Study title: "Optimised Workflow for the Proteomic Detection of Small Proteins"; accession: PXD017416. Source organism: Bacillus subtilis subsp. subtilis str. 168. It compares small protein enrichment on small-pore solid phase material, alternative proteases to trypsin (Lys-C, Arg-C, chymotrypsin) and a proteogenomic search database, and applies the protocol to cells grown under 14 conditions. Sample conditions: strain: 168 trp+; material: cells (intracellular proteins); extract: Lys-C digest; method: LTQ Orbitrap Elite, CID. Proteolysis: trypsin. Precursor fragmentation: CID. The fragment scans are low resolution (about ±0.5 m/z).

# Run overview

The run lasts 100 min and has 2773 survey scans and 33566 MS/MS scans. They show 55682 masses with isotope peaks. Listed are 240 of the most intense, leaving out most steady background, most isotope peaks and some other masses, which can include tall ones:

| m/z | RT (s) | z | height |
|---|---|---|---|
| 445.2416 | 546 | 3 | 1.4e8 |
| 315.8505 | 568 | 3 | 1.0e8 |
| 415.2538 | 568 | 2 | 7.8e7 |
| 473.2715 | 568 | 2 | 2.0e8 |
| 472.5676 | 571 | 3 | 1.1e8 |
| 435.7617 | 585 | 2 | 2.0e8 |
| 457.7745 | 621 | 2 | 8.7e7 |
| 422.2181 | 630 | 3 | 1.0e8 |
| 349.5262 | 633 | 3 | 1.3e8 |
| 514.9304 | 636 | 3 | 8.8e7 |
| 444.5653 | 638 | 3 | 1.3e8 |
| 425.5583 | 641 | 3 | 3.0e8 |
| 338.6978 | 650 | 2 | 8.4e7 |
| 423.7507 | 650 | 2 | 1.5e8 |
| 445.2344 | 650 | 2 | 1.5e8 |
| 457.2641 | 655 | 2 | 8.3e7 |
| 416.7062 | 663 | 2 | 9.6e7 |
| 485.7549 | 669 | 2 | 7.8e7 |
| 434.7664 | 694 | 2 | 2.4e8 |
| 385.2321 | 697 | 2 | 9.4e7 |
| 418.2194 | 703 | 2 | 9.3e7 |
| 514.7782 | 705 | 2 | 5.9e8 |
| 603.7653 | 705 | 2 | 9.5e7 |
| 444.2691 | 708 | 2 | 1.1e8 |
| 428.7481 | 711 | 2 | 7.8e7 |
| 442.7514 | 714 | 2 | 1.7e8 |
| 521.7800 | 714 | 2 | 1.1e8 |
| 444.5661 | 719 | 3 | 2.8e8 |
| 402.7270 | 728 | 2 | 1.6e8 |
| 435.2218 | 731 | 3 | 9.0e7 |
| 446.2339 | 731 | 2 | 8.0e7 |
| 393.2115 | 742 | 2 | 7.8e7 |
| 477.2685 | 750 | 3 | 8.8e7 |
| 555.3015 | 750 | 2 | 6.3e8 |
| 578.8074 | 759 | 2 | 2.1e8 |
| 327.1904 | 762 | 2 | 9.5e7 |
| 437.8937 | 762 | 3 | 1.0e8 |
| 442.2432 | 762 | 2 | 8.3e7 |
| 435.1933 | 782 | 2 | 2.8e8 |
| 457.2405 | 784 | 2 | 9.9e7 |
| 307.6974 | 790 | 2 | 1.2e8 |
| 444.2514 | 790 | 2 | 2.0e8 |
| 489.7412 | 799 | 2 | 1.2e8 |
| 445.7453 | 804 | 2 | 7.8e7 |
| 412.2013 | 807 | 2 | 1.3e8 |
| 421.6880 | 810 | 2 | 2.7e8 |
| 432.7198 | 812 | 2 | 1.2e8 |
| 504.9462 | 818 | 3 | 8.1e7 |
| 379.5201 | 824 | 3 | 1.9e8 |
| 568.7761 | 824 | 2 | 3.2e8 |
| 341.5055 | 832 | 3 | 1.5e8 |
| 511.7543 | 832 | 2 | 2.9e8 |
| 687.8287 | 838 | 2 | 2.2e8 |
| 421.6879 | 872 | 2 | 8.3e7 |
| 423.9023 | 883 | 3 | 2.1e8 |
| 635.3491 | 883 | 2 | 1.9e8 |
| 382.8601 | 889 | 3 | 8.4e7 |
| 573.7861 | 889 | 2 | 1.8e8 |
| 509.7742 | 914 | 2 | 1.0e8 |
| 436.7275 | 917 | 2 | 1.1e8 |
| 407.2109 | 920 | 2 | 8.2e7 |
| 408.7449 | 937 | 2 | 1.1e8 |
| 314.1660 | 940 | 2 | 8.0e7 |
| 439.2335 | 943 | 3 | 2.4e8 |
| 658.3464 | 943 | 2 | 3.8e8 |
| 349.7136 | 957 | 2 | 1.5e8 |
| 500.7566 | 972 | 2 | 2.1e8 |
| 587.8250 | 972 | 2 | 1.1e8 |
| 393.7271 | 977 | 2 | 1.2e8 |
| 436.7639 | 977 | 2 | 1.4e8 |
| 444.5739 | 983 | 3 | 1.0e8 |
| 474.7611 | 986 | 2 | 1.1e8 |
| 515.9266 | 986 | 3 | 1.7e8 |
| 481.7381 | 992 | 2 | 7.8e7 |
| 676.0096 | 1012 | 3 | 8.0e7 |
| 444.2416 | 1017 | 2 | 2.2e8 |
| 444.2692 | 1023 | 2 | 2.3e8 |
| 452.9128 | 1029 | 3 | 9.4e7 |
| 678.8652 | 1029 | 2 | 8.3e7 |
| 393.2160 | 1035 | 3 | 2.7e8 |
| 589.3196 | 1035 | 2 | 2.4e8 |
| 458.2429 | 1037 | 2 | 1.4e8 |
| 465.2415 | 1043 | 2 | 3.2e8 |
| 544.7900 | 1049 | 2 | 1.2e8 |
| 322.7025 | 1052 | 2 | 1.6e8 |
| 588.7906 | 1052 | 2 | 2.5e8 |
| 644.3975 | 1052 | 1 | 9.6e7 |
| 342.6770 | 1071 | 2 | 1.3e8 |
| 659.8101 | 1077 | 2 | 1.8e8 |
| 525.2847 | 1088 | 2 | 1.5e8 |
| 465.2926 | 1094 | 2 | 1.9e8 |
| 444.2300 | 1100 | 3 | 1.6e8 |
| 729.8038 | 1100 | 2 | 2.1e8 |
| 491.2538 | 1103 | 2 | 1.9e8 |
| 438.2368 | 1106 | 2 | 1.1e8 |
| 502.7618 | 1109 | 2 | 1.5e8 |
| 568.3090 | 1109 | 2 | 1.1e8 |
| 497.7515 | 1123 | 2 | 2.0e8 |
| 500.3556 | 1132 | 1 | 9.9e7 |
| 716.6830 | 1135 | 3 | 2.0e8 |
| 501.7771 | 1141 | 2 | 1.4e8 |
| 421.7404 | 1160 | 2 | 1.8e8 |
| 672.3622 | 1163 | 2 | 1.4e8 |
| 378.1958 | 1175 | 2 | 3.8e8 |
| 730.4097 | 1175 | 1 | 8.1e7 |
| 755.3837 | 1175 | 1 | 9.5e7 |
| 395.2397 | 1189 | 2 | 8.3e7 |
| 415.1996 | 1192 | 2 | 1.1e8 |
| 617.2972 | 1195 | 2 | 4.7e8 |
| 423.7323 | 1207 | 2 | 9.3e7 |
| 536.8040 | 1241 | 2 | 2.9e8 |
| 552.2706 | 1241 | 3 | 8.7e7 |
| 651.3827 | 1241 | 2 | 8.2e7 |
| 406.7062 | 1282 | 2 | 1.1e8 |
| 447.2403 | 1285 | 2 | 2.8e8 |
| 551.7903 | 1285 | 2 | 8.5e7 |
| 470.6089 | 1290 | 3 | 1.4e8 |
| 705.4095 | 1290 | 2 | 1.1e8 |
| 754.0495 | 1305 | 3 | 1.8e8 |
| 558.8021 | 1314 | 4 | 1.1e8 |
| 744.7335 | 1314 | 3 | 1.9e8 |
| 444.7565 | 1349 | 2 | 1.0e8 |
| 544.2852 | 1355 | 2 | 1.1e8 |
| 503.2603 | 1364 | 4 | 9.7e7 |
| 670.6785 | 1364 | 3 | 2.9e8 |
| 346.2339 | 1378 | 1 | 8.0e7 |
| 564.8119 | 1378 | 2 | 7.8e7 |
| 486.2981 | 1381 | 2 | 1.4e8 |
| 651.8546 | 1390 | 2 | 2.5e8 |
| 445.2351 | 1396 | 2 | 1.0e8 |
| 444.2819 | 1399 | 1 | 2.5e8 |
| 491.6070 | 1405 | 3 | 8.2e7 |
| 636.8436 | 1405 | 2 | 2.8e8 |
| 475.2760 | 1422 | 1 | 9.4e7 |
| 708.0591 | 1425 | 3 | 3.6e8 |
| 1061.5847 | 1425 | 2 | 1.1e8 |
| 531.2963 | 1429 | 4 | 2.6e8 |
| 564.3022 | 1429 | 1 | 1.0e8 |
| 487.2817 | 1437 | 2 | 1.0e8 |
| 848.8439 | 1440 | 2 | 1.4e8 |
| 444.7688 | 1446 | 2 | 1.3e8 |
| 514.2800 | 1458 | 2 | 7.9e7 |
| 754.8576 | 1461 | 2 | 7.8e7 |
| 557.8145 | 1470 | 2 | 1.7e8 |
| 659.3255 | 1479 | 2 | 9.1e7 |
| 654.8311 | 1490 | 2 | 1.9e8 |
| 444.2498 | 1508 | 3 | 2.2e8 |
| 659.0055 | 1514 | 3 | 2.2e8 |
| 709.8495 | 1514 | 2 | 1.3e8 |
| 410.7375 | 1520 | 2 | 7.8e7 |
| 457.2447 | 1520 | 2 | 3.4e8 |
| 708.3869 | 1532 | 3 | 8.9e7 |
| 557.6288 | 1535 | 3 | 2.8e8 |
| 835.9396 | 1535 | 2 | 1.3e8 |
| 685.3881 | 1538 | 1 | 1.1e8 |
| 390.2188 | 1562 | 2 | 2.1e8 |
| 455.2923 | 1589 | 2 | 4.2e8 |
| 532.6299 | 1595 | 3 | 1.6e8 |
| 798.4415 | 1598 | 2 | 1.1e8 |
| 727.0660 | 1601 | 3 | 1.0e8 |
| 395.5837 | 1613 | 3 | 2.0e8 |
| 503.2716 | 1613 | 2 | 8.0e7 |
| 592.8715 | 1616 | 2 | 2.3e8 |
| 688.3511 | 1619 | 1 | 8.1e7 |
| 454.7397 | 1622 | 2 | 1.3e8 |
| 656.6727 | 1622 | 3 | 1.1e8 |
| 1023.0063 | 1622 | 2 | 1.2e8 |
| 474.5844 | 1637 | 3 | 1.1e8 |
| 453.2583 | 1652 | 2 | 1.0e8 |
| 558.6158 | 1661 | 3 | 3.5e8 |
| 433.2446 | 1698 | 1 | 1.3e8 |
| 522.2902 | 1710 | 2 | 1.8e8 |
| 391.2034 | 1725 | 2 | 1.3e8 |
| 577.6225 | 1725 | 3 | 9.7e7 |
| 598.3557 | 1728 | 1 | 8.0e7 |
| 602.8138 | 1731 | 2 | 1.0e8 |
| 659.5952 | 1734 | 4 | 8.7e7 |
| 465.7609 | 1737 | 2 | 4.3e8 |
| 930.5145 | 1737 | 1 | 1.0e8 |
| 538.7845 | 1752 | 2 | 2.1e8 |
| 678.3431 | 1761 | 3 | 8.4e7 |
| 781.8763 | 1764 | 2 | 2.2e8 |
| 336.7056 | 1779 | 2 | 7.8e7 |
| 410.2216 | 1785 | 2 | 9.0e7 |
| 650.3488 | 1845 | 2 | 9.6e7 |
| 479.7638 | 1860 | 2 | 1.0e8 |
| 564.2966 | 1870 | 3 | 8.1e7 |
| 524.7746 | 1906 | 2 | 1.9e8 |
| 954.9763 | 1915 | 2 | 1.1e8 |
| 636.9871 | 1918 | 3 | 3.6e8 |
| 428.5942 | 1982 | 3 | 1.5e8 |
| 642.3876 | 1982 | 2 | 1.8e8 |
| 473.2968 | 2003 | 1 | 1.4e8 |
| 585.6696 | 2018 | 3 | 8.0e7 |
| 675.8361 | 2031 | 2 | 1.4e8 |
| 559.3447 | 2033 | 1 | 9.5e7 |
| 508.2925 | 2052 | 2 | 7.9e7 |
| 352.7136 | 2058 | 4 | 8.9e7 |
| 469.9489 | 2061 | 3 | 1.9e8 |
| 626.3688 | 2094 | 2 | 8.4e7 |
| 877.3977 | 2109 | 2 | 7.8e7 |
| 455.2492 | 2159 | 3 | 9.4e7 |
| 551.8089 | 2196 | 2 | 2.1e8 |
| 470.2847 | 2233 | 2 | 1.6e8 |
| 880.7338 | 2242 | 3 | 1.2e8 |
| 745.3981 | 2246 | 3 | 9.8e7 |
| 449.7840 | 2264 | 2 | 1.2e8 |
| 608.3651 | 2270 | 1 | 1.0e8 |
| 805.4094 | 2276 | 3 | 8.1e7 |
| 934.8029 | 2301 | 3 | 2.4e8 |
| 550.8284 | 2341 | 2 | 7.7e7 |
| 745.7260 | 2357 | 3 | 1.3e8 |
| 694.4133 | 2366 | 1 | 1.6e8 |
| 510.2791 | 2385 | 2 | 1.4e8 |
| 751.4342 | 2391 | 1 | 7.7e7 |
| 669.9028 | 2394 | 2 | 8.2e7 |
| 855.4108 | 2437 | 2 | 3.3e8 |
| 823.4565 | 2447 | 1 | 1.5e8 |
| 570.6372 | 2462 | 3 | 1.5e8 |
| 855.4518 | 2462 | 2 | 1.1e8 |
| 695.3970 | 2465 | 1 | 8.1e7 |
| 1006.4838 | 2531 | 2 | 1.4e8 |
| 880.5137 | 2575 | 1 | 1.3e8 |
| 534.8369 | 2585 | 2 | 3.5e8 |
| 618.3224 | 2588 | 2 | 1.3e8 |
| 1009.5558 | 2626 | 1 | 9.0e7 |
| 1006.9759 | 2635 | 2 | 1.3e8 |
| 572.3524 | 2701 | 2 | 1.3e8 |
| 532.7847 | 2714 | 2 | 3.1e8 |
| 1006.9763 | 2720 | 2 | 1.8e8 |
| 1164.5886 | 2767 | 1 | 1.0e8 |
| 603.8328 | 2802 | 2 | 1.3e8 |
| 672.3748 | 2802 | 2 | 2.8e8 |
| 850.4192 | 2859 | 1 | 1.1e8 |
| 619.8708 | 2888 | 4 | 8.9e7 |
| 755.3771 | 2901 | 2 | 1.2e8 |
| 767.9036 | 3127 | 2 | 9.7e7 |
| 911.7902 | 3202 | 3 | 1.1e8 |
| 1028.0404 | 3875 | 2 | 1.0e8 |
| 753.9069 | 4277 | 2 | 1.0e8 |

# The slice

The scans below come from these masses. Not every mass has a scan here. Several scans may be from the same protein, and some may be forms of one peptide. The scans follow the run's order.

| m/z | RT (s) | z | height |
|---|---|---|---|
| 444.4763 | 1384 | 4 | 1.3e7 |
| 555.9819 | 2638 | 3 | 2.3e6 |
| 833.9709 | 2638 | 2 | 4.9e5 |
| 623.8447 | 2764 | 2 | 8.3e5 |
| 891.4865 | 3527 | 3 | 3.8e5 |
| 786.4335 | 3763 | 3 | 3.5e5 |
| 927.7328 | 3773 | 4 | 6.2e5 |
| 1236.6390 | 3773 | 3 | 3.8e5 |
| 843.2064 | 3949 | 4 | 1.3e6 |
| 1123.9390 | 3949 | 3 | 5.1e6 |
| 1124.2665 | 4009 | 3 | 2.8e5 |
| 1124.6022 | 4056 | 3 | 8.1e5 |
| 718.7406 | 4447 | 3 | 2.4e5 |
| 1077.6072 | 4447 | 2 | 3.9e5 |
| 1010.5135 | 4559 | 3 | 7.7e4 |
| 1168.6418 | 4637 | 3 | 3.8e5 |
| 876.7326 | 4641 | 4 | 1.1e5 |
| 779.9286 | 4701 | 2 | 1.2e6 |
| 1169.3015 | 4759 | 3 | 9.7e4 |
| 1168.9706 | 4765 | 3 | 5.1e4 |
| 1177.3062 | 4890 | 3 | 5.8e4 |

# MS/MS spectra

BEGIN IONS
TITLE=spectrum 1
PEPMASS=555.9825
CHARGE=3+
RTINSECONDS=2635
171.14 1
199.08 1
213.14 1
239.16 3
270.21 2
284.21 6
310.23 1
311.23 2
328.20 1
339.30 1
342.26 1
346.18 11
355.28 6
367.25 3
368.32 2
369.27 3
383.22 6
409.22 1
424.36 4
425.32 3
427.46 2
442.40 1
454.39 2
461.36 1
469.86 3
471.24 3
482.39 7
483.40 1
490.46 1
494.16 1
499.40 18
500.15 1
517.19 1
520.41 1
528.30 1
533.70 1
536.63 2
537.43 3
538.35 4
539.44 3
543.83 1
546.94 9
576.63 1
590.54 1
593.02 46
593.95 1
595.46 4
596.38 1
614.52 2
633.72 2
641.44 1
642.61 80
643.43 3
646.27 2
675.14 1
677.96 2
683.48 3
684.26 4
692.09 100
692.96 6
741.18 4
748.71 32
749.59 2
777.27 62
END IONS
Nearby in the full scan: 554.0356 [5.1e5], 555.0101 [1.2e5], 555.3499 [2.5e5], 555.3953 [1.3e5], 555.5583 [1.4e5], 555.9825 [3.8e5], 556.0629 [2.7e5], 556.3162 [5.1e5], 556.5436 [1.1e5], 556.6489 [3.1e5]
Interpreted peaks:
y12(2+) 692.09
y11(2+) 642.61
y14(2+) 777.27
y10(2+) 593.02
y13(2+) 748.71
y13(3+) 499.40
b5 482.39
b3 284.21
b4 383.22
a4 355.28
y5 595.46
b9-H2O(2+) 469.86
a5 454.39
b5 M+1 483.40
y5 M+1 596.38
Top candidate: IGIVVGRFNDFITSK (near certain, 99%)

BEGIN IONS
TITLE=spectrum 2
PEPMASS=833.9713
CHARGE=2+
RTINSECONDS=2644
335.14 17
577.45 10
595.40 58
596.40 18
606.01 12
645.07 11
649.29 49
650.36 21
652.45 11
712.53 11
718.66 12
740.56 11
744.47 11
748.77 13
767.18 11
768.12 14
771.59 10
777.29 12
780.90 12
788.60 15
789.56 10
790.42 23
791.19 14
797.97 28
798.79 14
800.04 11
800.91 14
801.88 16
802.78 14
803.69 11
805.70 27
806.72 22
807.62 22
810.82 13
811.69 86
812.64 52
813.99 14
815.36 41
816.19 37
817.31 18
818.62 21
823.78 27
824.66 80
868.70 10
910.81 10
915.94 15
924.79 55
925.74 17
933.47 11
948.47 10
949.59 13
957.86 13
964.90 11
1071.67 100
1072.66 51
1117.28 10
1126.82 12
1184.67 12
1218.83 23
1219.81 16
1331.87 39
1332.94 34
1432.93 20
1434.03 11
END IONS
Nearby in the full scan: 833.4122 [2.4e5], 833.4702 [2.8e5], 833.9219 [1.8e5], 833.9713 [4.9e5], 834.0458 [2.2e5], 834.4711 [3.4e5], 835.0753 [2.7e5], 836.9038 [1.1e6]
Interpreted peaks:
b10 1071.67
y5 595.40
b10 M+1 1072.66
b12 1331.87
b12 M+1 1332.94
b11 1218.83
b13 1432.93
y5 M+1 596.40
b11 M+1 1219.81
y13(2+) 748.77
y14(2+) 777.29
y10 1184.67
b13 M+1 1434.03
y5-H2O 577.45
Top candidate: IGIVVGRFNDFITSK picked at isotope +1 (near certain, 99%)

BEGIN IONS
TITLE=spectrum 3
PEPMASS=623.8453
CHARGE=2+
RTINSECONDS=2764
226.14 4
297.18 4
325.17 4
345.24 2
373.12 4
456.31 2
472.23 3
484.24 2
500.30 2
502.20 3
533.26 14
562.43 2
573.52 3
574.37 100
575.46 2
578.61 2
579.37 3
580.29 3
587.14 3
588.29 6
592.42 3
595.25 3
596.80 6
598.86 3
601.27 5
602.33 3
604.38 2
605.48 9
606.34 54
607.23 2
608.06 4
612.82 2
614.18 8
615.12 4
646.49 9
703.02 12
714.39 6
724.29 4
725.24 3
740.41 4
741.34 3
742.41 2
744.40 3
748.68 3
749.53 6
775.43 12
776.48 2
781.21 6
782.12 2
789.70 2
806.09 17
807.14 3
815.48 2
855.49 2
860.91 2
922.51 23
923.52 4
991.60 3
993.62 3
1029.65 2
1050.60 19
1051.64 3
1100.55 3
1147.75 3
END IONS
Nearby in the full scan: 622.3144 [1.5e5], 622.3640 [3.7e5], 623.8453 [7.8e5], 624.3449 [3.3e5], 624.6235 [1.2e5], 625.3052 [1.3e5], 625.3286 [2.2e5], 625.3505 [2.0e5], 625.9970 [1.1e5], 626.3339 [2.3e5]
Interpreted peaks:
y11(2+) 574.37
y8 922.51
y10 1050.60
y5 533.26
y7 775.43
y6 646.49
b7 714.39
b6 601.27
b4 325.17
a4 297.18
y8 M+1 923.52
a3 226.14
b5 472.23
y10 M+1 1051.64
y9 993.62
b11 1100.55
y11 1147.75
b6 M+1 602.33
b10 1029.65
y7 M+1 776.48
Top candidate: VPGAFEIPFAAK (near certain, 99%)

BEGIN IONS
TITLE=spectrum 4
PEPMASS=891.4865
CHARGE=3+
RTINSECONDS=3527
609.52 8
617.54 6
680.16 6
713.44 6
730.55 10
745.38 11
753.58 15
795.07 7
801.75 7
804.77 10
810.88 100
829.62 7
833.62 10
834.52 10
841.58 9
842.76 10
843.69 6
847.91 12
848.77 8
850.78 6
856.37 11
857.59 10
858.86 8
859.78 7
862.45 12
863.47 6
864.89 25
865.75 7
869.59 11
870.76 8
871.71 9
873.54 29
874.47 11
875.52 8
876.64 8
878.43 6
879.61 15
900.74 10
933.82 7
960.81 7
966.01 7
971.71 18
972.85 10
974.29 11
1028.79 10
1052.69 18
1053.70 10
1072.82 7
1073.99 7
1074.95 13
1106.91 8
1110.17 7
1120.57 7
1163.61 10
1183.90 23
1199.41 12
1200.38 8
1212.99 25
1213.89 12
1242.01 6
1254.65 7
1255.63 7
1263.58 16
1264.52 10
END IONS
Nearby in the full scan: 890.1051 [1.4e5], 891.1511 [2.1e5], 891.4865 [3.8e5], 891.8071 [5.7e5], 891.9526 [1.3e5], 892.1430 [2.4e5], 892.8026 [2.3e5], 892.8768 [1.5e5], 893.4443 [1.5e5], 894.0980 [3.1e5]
Interpreted peaks:
y14(2+) or y21(3+) 810.88
b21(2+) 1212.99
b9 1052.69
y8 or b17(2+) 971.71
b22(2+) 1263.58
b6 753.58
b20(2+) 1163.61
y6 730.55
b9 M+1 1053.70
b7-NH3 833.62
y10(2+) 609.52
y5 617.54
Top candidate: LELRQLPSDASEDFVQILRNVTK picked at isotope +1 (very likely, 95%)

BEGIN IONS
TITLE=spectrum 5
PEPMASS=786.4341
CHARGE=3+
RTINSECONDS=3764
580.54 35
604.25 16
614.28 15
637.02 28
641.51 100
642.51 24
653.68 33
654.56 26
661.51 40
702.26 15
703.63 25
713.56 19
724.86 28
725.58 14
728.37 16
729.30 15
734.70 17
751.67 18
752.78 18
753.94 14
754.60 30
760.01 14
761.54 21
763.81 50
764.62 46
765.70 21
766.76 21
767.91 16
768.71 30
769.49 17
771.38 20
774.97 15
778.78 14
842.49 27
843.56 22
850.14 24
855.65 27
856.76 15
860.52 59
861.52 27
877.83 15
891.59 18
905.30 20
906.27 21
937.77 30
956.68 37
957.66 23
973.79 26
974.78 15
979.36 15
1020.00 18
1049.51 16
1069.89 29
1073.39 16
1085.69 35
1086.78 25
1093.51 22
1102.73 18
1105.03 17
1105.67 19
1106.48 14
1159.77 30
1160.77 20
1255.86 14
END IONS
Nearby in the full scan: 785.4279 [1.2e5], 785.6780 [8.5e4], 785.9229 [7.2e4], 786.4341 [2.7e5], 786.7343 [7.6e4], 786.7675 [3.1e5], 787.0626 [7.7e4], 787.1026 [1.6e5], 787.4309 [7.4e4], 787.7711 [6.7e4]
Interpreted peaks:
y5 641.51
b7 860.52
y8 956.68
y9 1085.69
b10(2+) 580.54
b10 1159.77
y6 754.60
b11(2+) 637.02
b7 M+1 861.52
y7 855.65
y9 M+1 1086.78
y5 M+1 642.51
y8 M+1 957.66
b6 761.54
b10 M+1 1160.77
b9 1102.73
y7 M+1 856.76
y11 1255.86
Top candidate: (cam)-RALSEFVIEGIETTIPFHLK (long shot, 35%) or RALSE(cam)FVIEGIETTIPFHLK (long shot, 30%)
Positional isomers that this scan does not fully resolve.

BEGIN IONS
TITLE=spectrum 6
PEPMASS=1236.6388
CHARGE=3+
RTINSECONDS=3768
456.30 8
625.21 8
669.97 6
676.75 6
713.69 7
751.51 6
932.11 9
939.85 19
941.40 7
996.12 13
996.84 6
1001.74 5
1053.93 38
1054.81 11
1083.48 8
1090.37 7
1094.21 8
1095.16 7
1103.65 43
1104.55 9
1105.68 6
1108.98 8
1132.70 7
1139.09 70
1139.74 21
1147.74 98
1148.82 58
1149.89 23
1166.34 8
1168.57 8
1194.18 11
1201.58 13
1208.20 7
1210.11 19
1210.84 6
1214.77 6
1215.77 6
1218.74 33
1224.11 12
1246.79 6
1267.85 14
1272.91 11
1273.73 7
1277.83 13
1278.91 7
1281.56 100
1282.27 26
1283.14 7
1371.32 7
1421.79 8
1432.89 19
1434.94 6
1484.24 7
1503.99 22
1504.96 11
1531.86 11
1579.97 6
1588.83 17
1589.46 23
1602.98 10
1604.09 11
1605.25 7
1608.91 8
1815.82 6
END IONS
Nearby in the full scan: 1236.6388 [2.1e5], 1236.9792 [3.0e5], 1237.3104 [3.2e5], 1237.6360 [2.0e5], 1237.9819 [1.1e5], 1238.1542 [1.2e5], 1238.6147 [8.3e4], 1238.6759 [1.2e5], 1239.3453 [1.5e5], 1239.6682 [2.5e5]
Interpreted peaks:
b24(2+) 1281.56
y11 1147.74
y11 M+1 1148.82
b20(2+) 1053.93
y14 1503.99
b11 1139.74
y13 or b14 1432.89
b18(2+) 939.85
b19(2+) 996.12
b29(2+) 1531.86
y15 M+1 1604.09
y14 M+1 1504.96
y15 1602.98
b21-H2O(2+) 1094.21
y12 1246.79
Top candidate: LLSGAEDALLRHGVDTNDIDVAWVPGAFEIPFAAK (very likely, 90%)

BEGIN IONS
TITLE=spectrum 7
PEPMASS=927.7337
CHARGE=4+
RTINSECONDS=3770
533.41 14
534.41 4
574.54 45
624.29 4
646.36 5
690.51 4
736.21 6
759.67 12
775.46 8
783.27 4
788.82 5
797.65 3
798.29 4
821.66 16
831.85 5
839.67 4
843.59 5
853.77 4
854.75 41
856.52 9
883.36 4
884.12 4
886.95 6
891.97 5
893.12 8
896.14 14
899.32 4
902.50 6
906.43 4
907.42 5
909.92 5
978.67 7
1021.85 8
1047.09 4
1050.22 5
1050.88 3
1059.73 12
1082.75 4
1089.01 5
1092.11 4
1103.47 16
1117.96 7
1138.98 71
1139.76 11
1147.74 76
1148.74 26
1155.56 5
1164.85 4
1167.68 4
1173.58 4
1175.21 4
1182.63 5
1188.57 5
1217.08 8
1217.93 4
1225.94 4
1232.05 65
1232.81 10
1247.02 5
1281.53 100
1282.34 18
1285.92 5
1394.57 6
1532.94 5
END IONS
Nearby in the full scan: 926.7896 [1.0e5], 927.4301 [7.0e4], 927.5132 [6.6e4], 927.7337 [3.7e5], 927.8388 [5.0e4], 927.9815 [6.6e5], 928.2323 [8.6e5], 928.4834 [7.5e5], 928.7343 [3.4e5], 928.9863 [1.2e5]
Against scan 3, the neutral mass is about 2461.23 Da heavier. Recurring here: that scan's y5, y6, y7, y11 and y11(2+).
Interpreted peaks:
b24(2+) 1281.53
y11 1147.74
y21(2+) or b22(2+) 1138.98
b23(2+) 1232.05
y11(2+) 574.54
b24(3+) 854.75
y11 M+1 1148.74
b23(3+) 821.66
b21(2+) 1103.47
y5 533.41
b22(3+) 759.67
y7 775.46
y6 646.36
y5 M+1 534.41
Top candidate: LLSGAEDALLRHGVDTNDIDVAWVPGAFEIPFAAK (very likely, 90%)

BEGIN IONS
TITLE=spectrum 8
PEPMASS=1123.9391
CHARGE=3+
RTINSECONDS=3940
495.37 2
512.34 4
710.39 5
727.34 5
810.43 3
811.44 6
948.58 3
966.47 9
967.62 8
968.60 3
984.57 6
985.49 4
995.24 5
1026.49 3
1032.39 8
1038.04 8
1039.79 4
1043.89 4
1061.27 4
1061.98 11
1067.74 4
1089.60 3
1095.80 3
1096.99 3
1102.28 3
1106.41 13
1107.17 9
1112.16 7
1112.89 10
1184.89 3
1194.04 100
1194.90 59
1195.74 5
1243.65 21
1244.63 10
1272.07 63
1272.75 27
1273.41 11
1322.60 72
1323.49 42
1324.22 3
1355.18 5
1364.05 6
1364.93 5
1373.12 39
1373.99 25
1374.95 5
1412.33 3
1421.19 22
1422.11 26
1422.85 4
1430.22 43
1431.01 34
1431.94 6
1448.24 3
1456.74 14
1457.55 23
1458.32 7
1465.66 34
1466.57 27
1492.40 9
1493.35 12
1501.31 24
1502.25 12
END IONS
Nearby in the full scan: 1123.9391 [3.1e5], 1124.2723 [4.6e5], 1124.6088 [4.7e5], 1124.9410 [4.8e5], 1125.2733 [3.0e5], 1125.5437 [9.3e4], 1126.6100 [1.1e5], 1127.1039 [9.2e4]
Interpreted peaks:
y22(2+) 1194.04
y25(2+) 1322.60
y24(2+) 1272.07
y27(2+) 1430.22
y26(2+) 1373.12
y28(2+) 1465.66
y23(2+) 1243.65
y28-NH3(2+) or y28-H2O(2+) 1456.74
b11-H2O 966.47
b11 984.57
b9-NH3 811.44
b8 727.34
b8-NH3 710.39
b27(2+) 1355.18
b11 M+1 985.49
b15-H2O 1422.85
b6 512.34
b9-H2O 810.43
y20(2+) 1095.80
Top candidate: GIAQAANTTGVPVIFGIVTTENIEQAIERAGTK (very likely, 90%)

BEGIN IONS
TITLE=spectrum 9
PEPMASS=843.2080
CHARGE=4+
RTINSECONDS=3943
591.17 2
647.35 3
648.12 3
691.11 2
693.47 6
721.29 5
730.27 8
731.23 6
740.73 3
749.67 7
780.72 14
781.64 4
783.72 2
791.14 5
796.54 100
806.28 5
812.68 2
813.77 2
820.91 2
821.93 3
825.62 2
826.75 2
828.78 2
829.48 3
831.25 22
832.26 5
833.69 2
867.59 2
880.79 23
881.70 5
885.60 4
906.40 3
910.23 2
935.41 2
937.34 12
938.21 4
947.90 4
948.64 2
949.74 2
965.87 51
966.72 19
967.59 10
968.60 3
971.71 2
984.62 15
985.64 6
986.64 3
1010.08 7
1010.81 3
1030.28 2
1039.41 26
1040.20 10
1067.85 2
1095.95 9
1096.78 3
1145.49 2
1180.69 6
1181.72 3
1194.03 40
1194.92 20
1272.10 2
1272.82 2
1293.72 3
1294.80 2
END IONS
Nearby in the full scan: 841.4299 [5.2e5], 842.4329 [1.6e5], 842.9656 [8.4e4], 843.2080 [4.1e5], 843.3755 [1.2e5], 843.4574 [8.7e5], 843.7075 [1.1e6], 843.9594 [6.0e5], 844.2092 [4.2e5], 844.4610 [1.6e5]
The same neutral mass as scan 8, at another charge and at about the same time. The peaks in common include scan 8's b11, y20(2+) and y22(2+).
Interpreted peaks:
y22(3+) 796.54
y18(2+) 965.87
y22(2+) 1194.03
y19(2+) 1039.41
y16(2+) 880.79
y15(2+) 831.25
b11 984.62
y14(2+) 780.72
y17(2+) 937.34
y20(2+) 1095.95
y13(2+) 730.27
b11 M+1 985.64
b13 1180.69
b10 885.60
b13 M+1 1181.72
b14 1293.72
b14 M+1 1294.80
Top candidate: GIAQAANTTGVPVIFGIVTTENIEQAIERAGTK (very likely, 90%)

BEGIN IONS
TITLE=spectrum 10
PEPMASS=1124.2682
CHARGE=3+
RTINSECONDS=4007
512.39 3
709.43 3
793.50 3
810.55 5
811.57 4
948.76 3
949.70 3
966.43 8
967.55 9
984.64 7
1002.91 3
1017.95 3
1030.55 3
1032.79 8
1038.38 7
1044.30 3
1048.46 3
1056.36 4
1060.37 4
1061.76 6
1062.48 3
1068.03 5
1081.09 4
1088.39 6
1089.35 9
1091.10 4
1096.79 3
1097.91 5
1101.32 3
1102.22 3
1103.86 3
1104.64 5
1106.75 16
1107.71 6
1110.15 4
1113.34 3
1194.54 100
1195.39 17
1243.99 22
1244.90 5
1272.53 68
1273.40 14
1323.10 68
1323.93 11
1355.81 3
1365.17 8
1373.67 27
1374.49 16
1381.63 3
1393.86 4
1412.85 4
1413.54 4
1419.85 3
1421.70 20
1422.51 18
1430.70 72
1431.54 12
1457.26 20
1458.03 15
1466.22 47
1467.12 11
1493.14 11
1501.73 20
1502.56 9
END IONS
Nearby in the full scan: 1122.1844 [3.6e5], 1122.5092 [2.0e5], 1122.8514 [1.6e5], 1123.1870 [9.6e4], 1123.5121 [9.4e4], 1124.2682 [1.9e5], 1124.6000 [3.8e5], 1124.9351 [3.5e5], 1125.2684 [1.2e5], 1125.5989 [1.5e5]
Interpreted peaks:
y22(2+) 1194.54
y27(2+) 1430.70
y24(2+) 1272.53
y25(2+) 1323.10
y28(2+) 1466.22
y26(2+) 1373.67
y23(2+) 1243.99
y29(2+) 1501.73
y27-NH3(2+) or y27-H2O(2+) 1421.70
y28-NH3(2+) or y28-H2O(2+) 1457.26
b11-NH3 967.55
b11-H2O or y18(2+) 966.43
b11 984.64
b8-H2O 709.43
b27(2+) 1355.81
b6 512.39
Top candidate: GIAQAANTTGVPVIFGIVTTENIEQ(deam)AIERAGTK (toss-up, 40%) or GIAQAANTTGVPVIFGIVTTEN(deam)IEQAIERAGTK (long shot, 35%)
Positional isomers that this scan does not fully resolve.

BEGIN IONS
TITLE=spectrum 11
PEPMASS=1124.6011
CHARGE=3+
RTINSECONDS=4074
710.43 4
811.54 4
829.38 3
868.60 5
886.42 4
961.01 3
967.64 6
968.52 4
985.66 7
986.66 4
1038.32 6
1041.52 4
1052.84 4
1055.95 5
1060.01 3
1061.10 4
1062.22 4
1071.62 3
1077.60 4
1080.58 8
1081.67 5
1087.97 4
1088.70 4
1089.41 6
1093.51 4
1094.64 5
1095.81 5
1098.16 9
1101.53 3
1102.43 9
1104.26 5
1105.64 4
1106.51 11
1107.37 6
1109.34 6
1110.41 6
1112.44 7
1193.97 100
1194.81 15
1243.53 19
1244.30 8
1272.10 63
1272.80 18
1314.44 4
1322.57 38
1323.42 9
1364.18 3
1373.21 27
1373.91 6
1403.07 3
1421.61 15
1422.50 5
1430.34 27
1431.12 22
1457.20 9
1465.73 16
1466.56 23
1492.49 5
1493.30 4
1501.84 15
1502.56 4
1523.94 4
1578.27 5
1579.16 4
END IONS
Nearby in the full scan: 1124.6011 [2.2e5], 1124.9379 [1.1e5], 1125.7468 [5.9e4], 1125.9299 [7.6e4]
Interpreted peaks:
y22(2+) 1193.97
y24(2+) 1272.10
y25(2+) 1322.57
y26(2+) 1373.21
y28(2+) 1466.56
y23(2+) 1243.53
y29(2+) 1501.84
y28-H2O(2+) 1457.20
y10 1102.43
b11 985.66
b11 M+1 986.66
b8-H2O 710.43
b10 886.42
b9 829.38
Top candidate: GIAQAAN(deam)TTGVPVIFGIVTTEN(deam)IEQAIERAGTK (long shot, 20%) or GIAQ(deam)AANTTGVPVIFGIVTTEN(deam)IEQAIERAGTK (long shot, 20%) or GIAQAAN(deam)TTGVPVIFGIVTTENIEQAIERAGTK picked at isotope +1 (long shot, 20%) or GIAQAAN(deam)TTGVPVIFGIVTTENIEQ(deam)AIERAGTK (long shot, 10%)

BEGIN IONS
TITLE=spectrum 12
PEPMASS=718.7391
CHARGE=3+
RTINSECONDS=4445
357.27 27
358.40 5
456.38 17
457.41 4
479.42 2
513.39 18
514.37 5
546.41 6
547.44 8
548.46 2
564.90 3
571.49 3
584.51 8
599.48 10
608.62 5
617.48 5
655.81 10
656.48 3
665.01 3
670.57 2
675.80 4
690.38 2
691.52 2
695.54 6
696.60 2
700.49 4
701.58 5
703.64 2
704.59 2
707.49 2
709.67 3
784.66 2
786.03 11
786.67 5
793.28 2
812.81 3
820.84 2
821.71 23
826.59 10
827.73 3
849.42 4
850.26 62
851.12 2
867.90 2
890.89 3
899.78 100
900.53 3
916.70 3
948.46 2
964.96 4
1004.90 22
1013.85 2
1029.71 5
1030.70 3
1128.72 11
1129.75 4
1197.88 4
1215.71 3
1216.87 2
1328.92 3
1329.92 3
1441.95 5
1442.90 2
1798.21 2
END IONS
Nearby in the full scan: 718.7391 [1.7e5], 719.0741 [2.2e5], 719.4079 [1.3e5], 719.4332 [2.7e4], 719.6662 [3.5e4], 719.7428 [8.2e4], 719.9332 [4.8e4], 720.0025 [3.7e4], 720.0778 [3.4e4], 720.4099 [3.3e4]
Interpreted peaks:
b17(2+) 899.78
b16(2+) 850.26
y3 357.27
b15(2+) 821.71
b19(2+) 1004.90
y5 513.39
y4 456.38
b10 1128.72
b14(2+) 786.03
b12-H2O(2+) 655.81
y8 826.59
b5-H2O or b11-H2O(2+) 599.48
y6 584.51
y7-H2O 695.54
b5 617.48
b13 1441.95
y3 M+1 358.40
b11(2+) 608.62
y5 M+1 514.37
b9 1029.71
y4 M+1 457.41
b10 M+1 1129.75
b12(2+) 665.01
b12 1328.92
b9 M+1 1030.70
b11 1215.71
b8 916.70
b10(2+) 564.90
y8 M+1 827.73
b17 1798.21
b13 M+1 1442.90
y7-H2O M+1 696.60
b11 M+1 1216.87
Top candidate: LLFENPSDIVSLIEAGVPIK (near certain, 99%)

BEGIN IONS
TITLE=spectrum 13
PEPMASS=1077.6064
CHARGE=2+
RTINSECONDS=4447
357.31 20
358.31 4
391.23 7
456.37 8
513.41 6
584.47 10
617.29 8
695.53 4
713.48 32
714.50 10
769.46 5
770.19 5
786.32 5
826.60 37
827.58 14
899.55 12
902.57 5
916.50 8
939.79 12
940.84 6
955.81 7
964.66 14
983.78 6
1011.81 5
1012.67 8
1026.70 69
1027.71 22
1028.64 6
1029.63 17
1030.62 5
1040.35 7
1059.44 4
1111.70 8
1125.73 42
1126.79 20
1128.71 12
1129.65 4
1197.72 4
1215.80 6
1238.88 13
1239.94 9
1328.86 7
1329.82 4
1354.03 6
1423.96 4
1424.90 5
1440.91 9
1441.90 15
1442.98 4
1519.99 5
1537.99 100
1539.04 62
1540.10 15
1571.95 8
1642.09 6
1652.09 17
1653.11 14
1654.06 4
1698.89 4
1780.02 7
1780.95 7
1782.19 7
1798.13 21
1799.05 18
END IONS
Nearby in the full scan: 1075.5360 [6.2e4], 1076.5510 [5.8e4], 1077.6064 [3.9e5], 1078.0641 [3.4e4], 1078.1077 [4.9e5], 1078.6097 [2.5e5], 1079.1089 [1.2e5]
Same neutral mass as scan 12, at another charge and at about the same time. Shared peaks include that scan's b12, b13, b17, y3, y4, y5, y6 and y8.
Interpreted peaks:
y15 1537.99
y10 1026.70
y15 M+1 1539.04
y11 1125.73
y8 826.60
y7 713.48
y10 M+1 1027.71
b17 1798.13
y3 357.31
y11 M+1 1126.79
b17 M+1 1799.05
y16 1652.09
b9 1029.63
b13 1441.90
y16 M+1 1653.11
y8 M+1 827.58
y18(2+) 964.66
y12 1238.88
b8-NH3 899.55
y9 939.79
b10 1128.71
b6 714.50
y6 584.47
y12 M+1 1239.94
y14 1440.91
b10-NH3 1111.70
b8 916.50
b9-NH3 1012.67
b5 617.29
y4 456.37
b12 1328.86
b17-H2O 1780.02
y5 513.41
b15 1642.09
y9 M+1 940.84
y13 1354.03
b11 1215.80
b13-NH3 1424.90
y15(2+) 769.46
b9 M+1 1030.62
y15-H2O 1519.99
b10 M+1 1129.65
b16 1698.89
y7-H2O 695.53
y3 M+1 358.31
b12 M+1 1329.82
b11-H2O 1197.72
b13 M+1 1442.98
Top candidate: LLFENPSDIVSLIEAGVPIK (near certain, 99%)

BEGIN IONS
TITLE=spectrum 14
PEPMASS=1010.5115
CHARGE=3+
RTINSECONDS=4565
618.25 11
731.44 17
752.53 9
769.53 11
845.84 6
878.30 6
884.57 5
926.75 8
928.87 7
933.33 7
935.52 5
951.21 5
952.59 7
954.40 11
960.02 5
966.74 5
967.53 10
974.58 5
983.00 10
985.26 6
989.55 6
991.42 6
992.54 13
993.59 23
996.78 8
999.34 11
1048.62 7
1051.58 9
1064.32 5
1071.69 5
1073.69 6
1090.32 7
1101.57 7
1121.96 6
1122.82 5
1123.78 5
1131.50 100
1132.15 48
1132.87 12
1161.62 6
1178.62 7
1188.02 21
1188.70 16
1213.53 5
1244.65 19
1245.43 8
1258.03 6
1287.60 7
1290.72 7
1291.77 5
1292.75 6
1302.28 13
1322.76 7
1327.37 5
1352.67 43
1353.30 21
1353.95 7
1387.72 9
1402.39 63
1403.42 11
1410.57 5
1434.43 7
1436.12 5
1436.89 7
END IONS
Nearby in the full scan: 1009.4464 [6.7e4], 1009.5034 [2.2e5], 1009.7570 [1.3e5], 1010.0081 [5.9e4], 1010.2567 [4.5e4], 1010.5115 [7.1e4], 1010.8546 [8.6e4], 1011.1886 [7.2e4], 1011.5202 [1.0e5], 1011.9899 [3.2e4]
Interpreted peaks: none made
Top candidate: unknown

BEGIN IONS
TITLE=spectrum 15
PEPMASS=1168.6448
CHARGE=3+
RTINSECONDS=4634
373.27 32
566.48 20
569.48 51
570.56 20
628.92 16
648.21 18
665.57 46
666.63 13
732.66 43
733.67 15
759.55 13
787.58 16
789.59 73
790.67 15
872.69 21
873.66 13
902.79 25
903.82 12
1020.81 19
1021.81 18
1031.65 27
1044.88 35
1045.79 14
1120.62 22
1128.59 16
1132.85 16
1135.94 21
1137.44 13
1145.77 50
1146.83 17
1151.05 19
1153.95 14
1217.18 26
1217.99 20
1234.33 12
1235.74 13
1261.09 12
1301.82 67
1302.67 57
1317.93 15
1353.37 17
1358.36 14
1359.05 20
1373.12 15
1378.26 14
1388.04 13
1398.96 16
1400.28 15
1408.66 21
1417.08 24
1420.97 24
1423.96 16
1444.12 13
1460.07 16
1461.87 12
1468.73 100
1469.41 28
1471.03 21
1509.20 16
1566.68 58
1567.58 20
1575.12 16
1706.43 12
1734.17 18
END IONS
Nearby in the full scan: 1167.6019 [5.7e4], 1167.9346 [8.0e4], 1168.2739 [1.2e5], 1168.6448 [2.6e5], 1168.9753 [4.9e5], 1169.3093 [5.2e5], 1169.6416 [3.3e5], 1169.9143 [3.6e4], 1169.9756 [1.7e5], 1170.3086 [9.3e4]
Interpreted peaks:
b29(2+) 1468.73
y7 789.59
b26(2+) 1301.82
b31(2+) 1566.68
y5 569.48
y10 1145.77
b7 665.57
y6 732.66
b21(2+) 1044.88
y3 373.27
y9 1031.65
y8 902.79
y13 1417.08
b23-H2O(2+) 1135.94
b6 566.48
y5 M+1 570.56
y19-H2O(2+) 1020.81
y21(2+) 1151.05
y10 M+1 1146.83
y30(2+) 1575.12
y13-H2O 1398.96
b14 1317.93
y7 M+1 790.67
y6 M+1 733.67
b27(2+) 1358.36
y23(2+) 1235.74
b7 M+1 666.63
y8 M+1 903.82
Top candidate: QAGVPIVPGSQGIIENVEEAVSLANEIGYPVIIK (very likely, 90%)

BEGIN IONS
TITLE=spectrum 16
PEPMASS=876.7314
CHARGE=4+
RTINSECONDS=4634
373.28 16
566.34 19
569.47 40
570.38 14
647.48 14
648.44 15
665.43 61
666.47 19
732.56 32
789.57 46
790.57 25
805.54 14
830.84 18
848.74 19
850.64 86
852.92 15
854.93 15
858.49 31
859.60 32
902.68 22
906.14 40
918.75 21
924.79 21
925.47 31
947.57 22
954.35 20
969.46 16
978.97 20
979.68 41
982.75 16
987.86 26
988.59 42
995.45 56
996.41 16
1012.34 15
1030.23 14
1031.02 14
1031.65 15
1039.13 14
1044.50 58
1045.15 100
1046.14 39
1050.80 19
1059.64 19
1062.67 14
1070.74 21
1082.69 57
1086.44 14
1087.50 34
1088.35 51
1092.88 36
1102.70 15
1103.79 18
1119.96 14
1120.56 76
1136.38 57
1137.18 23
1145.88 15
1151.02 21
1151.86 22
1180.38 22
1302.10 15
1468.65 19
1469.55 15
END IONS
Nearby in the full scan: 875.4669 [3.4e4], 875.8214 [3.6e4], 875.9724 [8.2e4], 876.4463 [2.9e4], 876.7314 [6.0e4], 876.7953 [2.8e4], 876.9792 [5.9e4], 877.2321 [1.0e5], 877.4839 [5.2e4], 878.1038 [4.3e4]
The same neutral mass as scan 15, in a different charge state and at about the same time. Shared peaks include that scan's b29(2+), y3, y5, y6, y7, y8, y9 and y21(2+).
Interpreted peaks:
b7 665.43
b21(2+) 1044.50
b20(2+) 995.45
b22(2+) 1088.35
y7 789.57
y5 569.47
y6 732.56
y16(2+) 858.49
y7 M+1 790.57
y8 902.68
b24(2+) 1180.38
y21(2+) 1151.02
b29(2+) 1468.65
b6 566.34
b7 M+1 666.47
b17(2+) 830.84
y3 373.28
y9 1031.65
b7-NH3 648.44
b7-H2O 647.48
y5 M+1 570.38
Top candidate: QAGVPIVPGSQGIIENVEEAVSLANEIGYPVIIK (very likely, 90%)

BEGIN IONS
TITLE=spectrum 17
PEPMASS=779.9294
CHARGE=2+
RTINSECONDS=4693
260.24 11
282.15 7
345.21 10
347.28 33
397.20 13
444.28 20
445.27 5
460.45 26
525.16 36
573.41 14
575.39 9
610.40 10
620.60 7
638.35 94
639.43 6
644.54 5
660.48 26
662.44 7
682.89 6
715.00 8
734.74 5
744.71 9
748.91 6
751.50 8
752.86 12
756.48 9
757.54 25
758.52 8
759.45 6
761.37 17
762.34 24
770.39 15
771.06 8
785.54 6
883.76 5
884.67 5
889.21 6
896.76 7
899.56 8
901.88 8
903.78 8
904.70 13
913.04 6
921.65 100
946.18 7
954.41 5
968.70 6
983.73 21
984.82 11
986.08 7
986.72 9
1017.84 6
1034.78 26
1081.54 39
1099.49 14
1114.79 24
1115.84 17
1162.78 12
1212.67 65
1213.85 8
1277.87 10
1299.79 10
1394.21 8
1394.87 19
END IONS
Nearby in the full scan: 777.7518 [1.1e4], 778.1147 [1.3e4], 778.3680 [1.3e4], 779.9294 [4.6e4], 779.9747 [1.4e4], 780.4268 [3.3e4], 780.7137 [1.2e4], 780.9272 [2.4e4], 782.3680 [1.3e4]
Interpreted peaks:
y12(2+) 638.35
b11 1212.67
b10-H2O 1081.54
b4 525.16
y3 347.28
y4 460.45
y10 1034.78
b13-H2O 1394.87
b10 1099.49
b3 397.20
y11 1162.78
y2 260.24
b12 1299.79
b11 M+1 1213.85
precursor-H2O(2+) 771.06
Top candidate: (+26)-EQIKVASGMELSLK (toss-up, 40%)

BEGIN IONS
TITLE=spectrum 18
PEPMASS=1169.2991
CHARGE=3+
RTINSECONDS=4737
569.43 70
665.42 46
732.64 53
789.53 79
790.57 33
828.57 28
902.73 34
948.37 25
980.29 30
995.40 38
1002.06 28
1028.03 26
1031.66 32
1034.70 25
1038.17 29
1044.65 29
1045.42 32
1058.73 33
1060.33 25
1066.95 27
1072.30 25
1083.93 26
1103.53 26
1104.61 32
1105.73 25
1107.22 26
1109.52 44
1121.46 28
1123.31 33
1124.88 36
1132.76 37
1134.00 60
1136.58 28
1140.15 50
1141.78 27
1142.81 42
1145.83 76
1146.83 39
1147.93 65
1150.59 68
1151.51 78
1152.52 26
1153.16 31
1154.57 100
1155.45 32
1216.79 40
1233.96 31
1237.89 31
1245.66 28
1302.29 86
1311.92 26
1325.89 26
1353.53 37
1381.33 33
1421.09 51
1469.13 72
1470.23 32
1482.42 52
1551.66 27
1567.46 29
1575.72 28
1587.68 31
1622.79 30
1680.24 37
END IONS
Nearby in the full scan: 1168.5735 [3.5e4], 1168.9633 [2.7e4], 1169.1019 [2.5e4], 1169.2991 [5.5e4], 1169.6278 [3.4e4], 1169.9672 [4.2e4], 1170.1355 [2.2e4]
Interpreted peaks:
b26(2+) 1302.29
y7 789.53
y21(2+) 1151.51
b29(2+) 1469.13
y5 569.43
y6 732.64
y27(2+) 1421.09
b7 665.42
b20(2+) 995.40
b33(2+) 1680.24
y8 902.73
y7 M+1 790.57
y9 1031.66
b25(2+) 1237.89
b21(2+) 1044.65
y30(2+) 1575.72
b11 1034.70
Top candidate: QAGVPIVPGSQGIIENVEEAVSLAN(deam)EIGYPVIIK picked at isotope +1 (long shot, 35%) or Q(deam)AGVPIVPGSQGIIENVEEAVSLANEIGYPVIIK picked at isotope +1 (long shot, 20%) or QAGVPIVPGSQ(deam)GIIEN(deam)VEEAVSLANEIGYPVIIK (long shot, 10%) or Q(deam)AGVPIVPGSQ(deam)GIIENVEEAVSLANEIGYPVIIK (long shot, 10%)

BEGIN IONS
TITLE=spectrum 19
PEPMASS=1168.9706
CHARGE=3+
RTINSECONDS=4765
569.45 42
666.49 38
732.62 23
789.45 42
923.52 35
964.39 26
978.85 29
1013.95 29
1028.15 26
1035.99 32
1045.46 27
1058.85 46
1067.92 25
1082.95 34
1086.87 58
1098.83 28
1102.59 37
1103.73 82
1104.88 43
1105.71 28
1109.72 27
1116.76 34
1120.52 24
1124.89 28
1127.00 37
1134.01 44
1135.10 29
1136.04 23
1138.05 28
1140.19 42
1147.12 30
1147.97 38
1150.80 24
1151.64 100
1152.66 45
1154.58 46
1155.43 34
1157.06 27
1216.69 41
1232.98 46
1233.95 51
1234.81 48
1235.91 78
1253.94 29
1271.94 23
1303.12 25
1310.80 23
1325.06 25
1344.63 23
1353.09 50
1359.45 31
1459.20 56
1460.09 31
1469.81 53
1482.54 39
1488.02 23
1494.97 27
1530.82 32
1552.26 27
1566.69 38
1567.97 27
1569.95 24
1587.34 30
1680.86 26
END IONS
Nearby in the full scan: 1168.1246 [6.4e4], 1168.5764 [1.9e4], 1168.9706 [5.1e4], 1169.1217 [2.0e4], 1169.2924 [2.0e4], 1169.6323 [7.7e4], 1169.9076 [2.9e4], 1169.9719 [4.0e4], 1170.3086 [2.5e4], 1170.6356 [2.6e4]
Interpreted peaks:
y23(2+) 1235.91
b29-H2O(2+) 1459.20
y28(2+) 1469.81
y7 789.45
y5 569.45
y11 1216.69
b31(2+) 1566.69
y21(2+) 1150.80
y15-NH3 1569.95
y6 732.62
Top candidate: QAGVPIVPGSQGIIENVEEAVSLANEIGYPVIIK picked at isotope +1 (toss-up, 50%)

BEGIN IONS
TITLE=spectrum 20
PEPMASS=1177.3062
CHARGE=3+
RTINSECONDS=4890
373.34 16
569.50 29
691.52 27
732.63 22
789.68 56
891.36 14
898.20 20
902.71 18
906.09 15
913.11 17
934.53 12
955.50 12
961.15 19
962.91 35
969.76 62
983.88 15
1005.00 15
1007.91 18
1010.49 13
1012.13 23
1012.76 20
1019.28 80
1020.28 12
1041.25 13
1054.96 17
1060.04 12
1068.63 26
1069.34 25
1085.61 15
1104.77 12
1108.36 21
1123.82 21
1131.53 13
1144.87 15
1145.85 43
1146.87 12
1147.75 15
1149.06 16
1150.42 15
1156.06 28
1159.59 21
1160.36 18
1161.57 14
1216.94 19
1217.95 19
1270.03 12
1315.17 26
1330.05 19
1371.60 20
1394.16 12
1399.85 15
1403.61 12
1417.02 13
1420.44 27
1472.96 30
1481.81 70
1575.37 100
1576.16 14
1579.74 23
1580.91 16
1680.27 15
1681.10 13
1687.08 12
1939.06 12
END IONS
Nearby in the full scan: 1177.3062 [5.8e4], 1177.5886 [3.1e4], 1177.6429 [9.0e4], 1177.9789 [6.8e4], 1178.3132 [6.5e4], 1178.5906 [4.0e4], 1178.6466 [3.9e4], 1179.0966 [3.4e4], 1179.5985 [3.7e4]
Interpreted peaks:
y7 789.68
y10 1145.85
b15 1472.96
y5 569.50
b7 691.52
y27(2+) 1420.44
b26(2+) 1315.17
b31(2+) 1579.74
y6 732.63
b27(2+) 1371.60
y12 1330.05
y11 1216.94
y8 902.71
y3 373.34
b28(2+) or y13-NH3 1399.85
y13 1417.02
y10 M+1 1146.87
Top candidate: (+26)-QAGVPIVPGSQGIIENVEEAVSLANEIGYPVIIK (long shot, 35%)

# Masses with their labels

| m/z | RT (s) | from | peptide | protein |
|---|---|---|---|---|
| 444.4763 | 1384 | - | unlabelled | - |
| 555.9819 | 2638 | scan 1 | IGIVVGRFNDFITSK | ribH |
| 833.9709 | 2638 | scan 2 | IGIVVGRFNDFITSK picked at isotope +1 | ribH |
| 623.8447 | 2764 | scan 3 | VPGAFEIPFAAK | ribH |
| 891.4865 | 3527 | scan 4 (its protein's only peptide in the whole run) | LELRQLPSDASEDFVQILRNVTK picked at isotope +1 | levE (rests on one peptide) |
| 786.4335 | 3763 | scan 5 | (cam)-RALSEFVIEGIETTIPFHLK (only a guess) | accC1, if the peptide is right |
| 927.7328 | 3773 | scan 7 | LLSGAEDALLRHGVDTNDIDVAWVPGAFEIPFAAK | ribH |
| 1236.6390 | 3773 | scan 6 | LLSGAEDALLRHGVDTNDIDVAWVPGAFEIPFAAK | ribH |
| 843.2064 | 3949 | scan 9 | GIAQAANTTGVPVIFGIVTTENIEQAIERAGTK | ribH |
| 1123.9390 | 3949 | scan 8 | GIAQAANTTGVPVIFGIVTTENIEQAIERAGTK | ribH |
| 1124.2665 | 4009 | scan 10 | GIAQAANTTGVPVIFGIVTTENIEQ(deam)AIERAGTK (only a guess) | ribH, if the peptide is right |
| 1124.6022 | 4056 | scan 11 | GIAQAAN(deam)TTGVPVIFGIVTTEN(deam)IEQAIERAGTK (only a guess) | ribH, if the peptide is right |
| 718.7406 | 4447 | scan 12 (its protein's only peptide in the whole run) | LLFENPSDIVSLIEAGVPIK | levE (rests on one peptide) |
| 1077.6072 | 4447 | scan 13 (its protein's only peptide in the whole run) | LLFENPSDIVSLIEAGVPIK | levE (rests on one peptide) |
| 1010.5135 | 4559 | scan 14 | unlabelled | - |
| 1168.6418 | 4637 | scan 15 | QAGVPIVPGSQGIIENVEEAVSLANEIGYPVIIK | accC1 |
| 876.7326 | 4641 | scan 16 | QAGVPIVPGSQGIIENVEEAVSLANEIGYPVIIK | accC1 |
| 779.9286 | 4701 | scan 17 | (+26)-EQIKVASGMELSLK (only a guess) | accC1, if the peptide is right |
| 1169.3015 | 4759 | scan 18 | QAGVPIVPGSQGIIENVEEAVSLAN(deam)EIGYPVIIK picked at isotope +1 (only a guess) | accC1, if the peptide is right |
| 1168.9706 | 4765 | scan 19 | QAGVPIVPGSQGIIENVEEAVSLANEIGYPVIIK picked at isotope +1 (uncertain) | accC1, if the peptide is right |
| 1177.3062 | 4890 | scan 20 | (+26)-QAGVPIVPGSQGIIENVEEAVSLANEIGYPVIIK (only a guess) | accC1, if the peptide is right |

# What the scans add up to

- Scans 1, 2, 3, 6, 7, 8 and 9: 4 peptides of 6,7-dimethyl-8-ribityllumazine synthase (ribH, P11998). These scans cover residues 15-64 and 99-131 of its 154 residues. Scans 10 and 11 may belong here too.
- Scans 4, 12 and 13: 2 peptides of PTS system fructose-specific EIIB component (levE, P26380). These scans cover residues 82-101 and 141-163 of its 163 residues.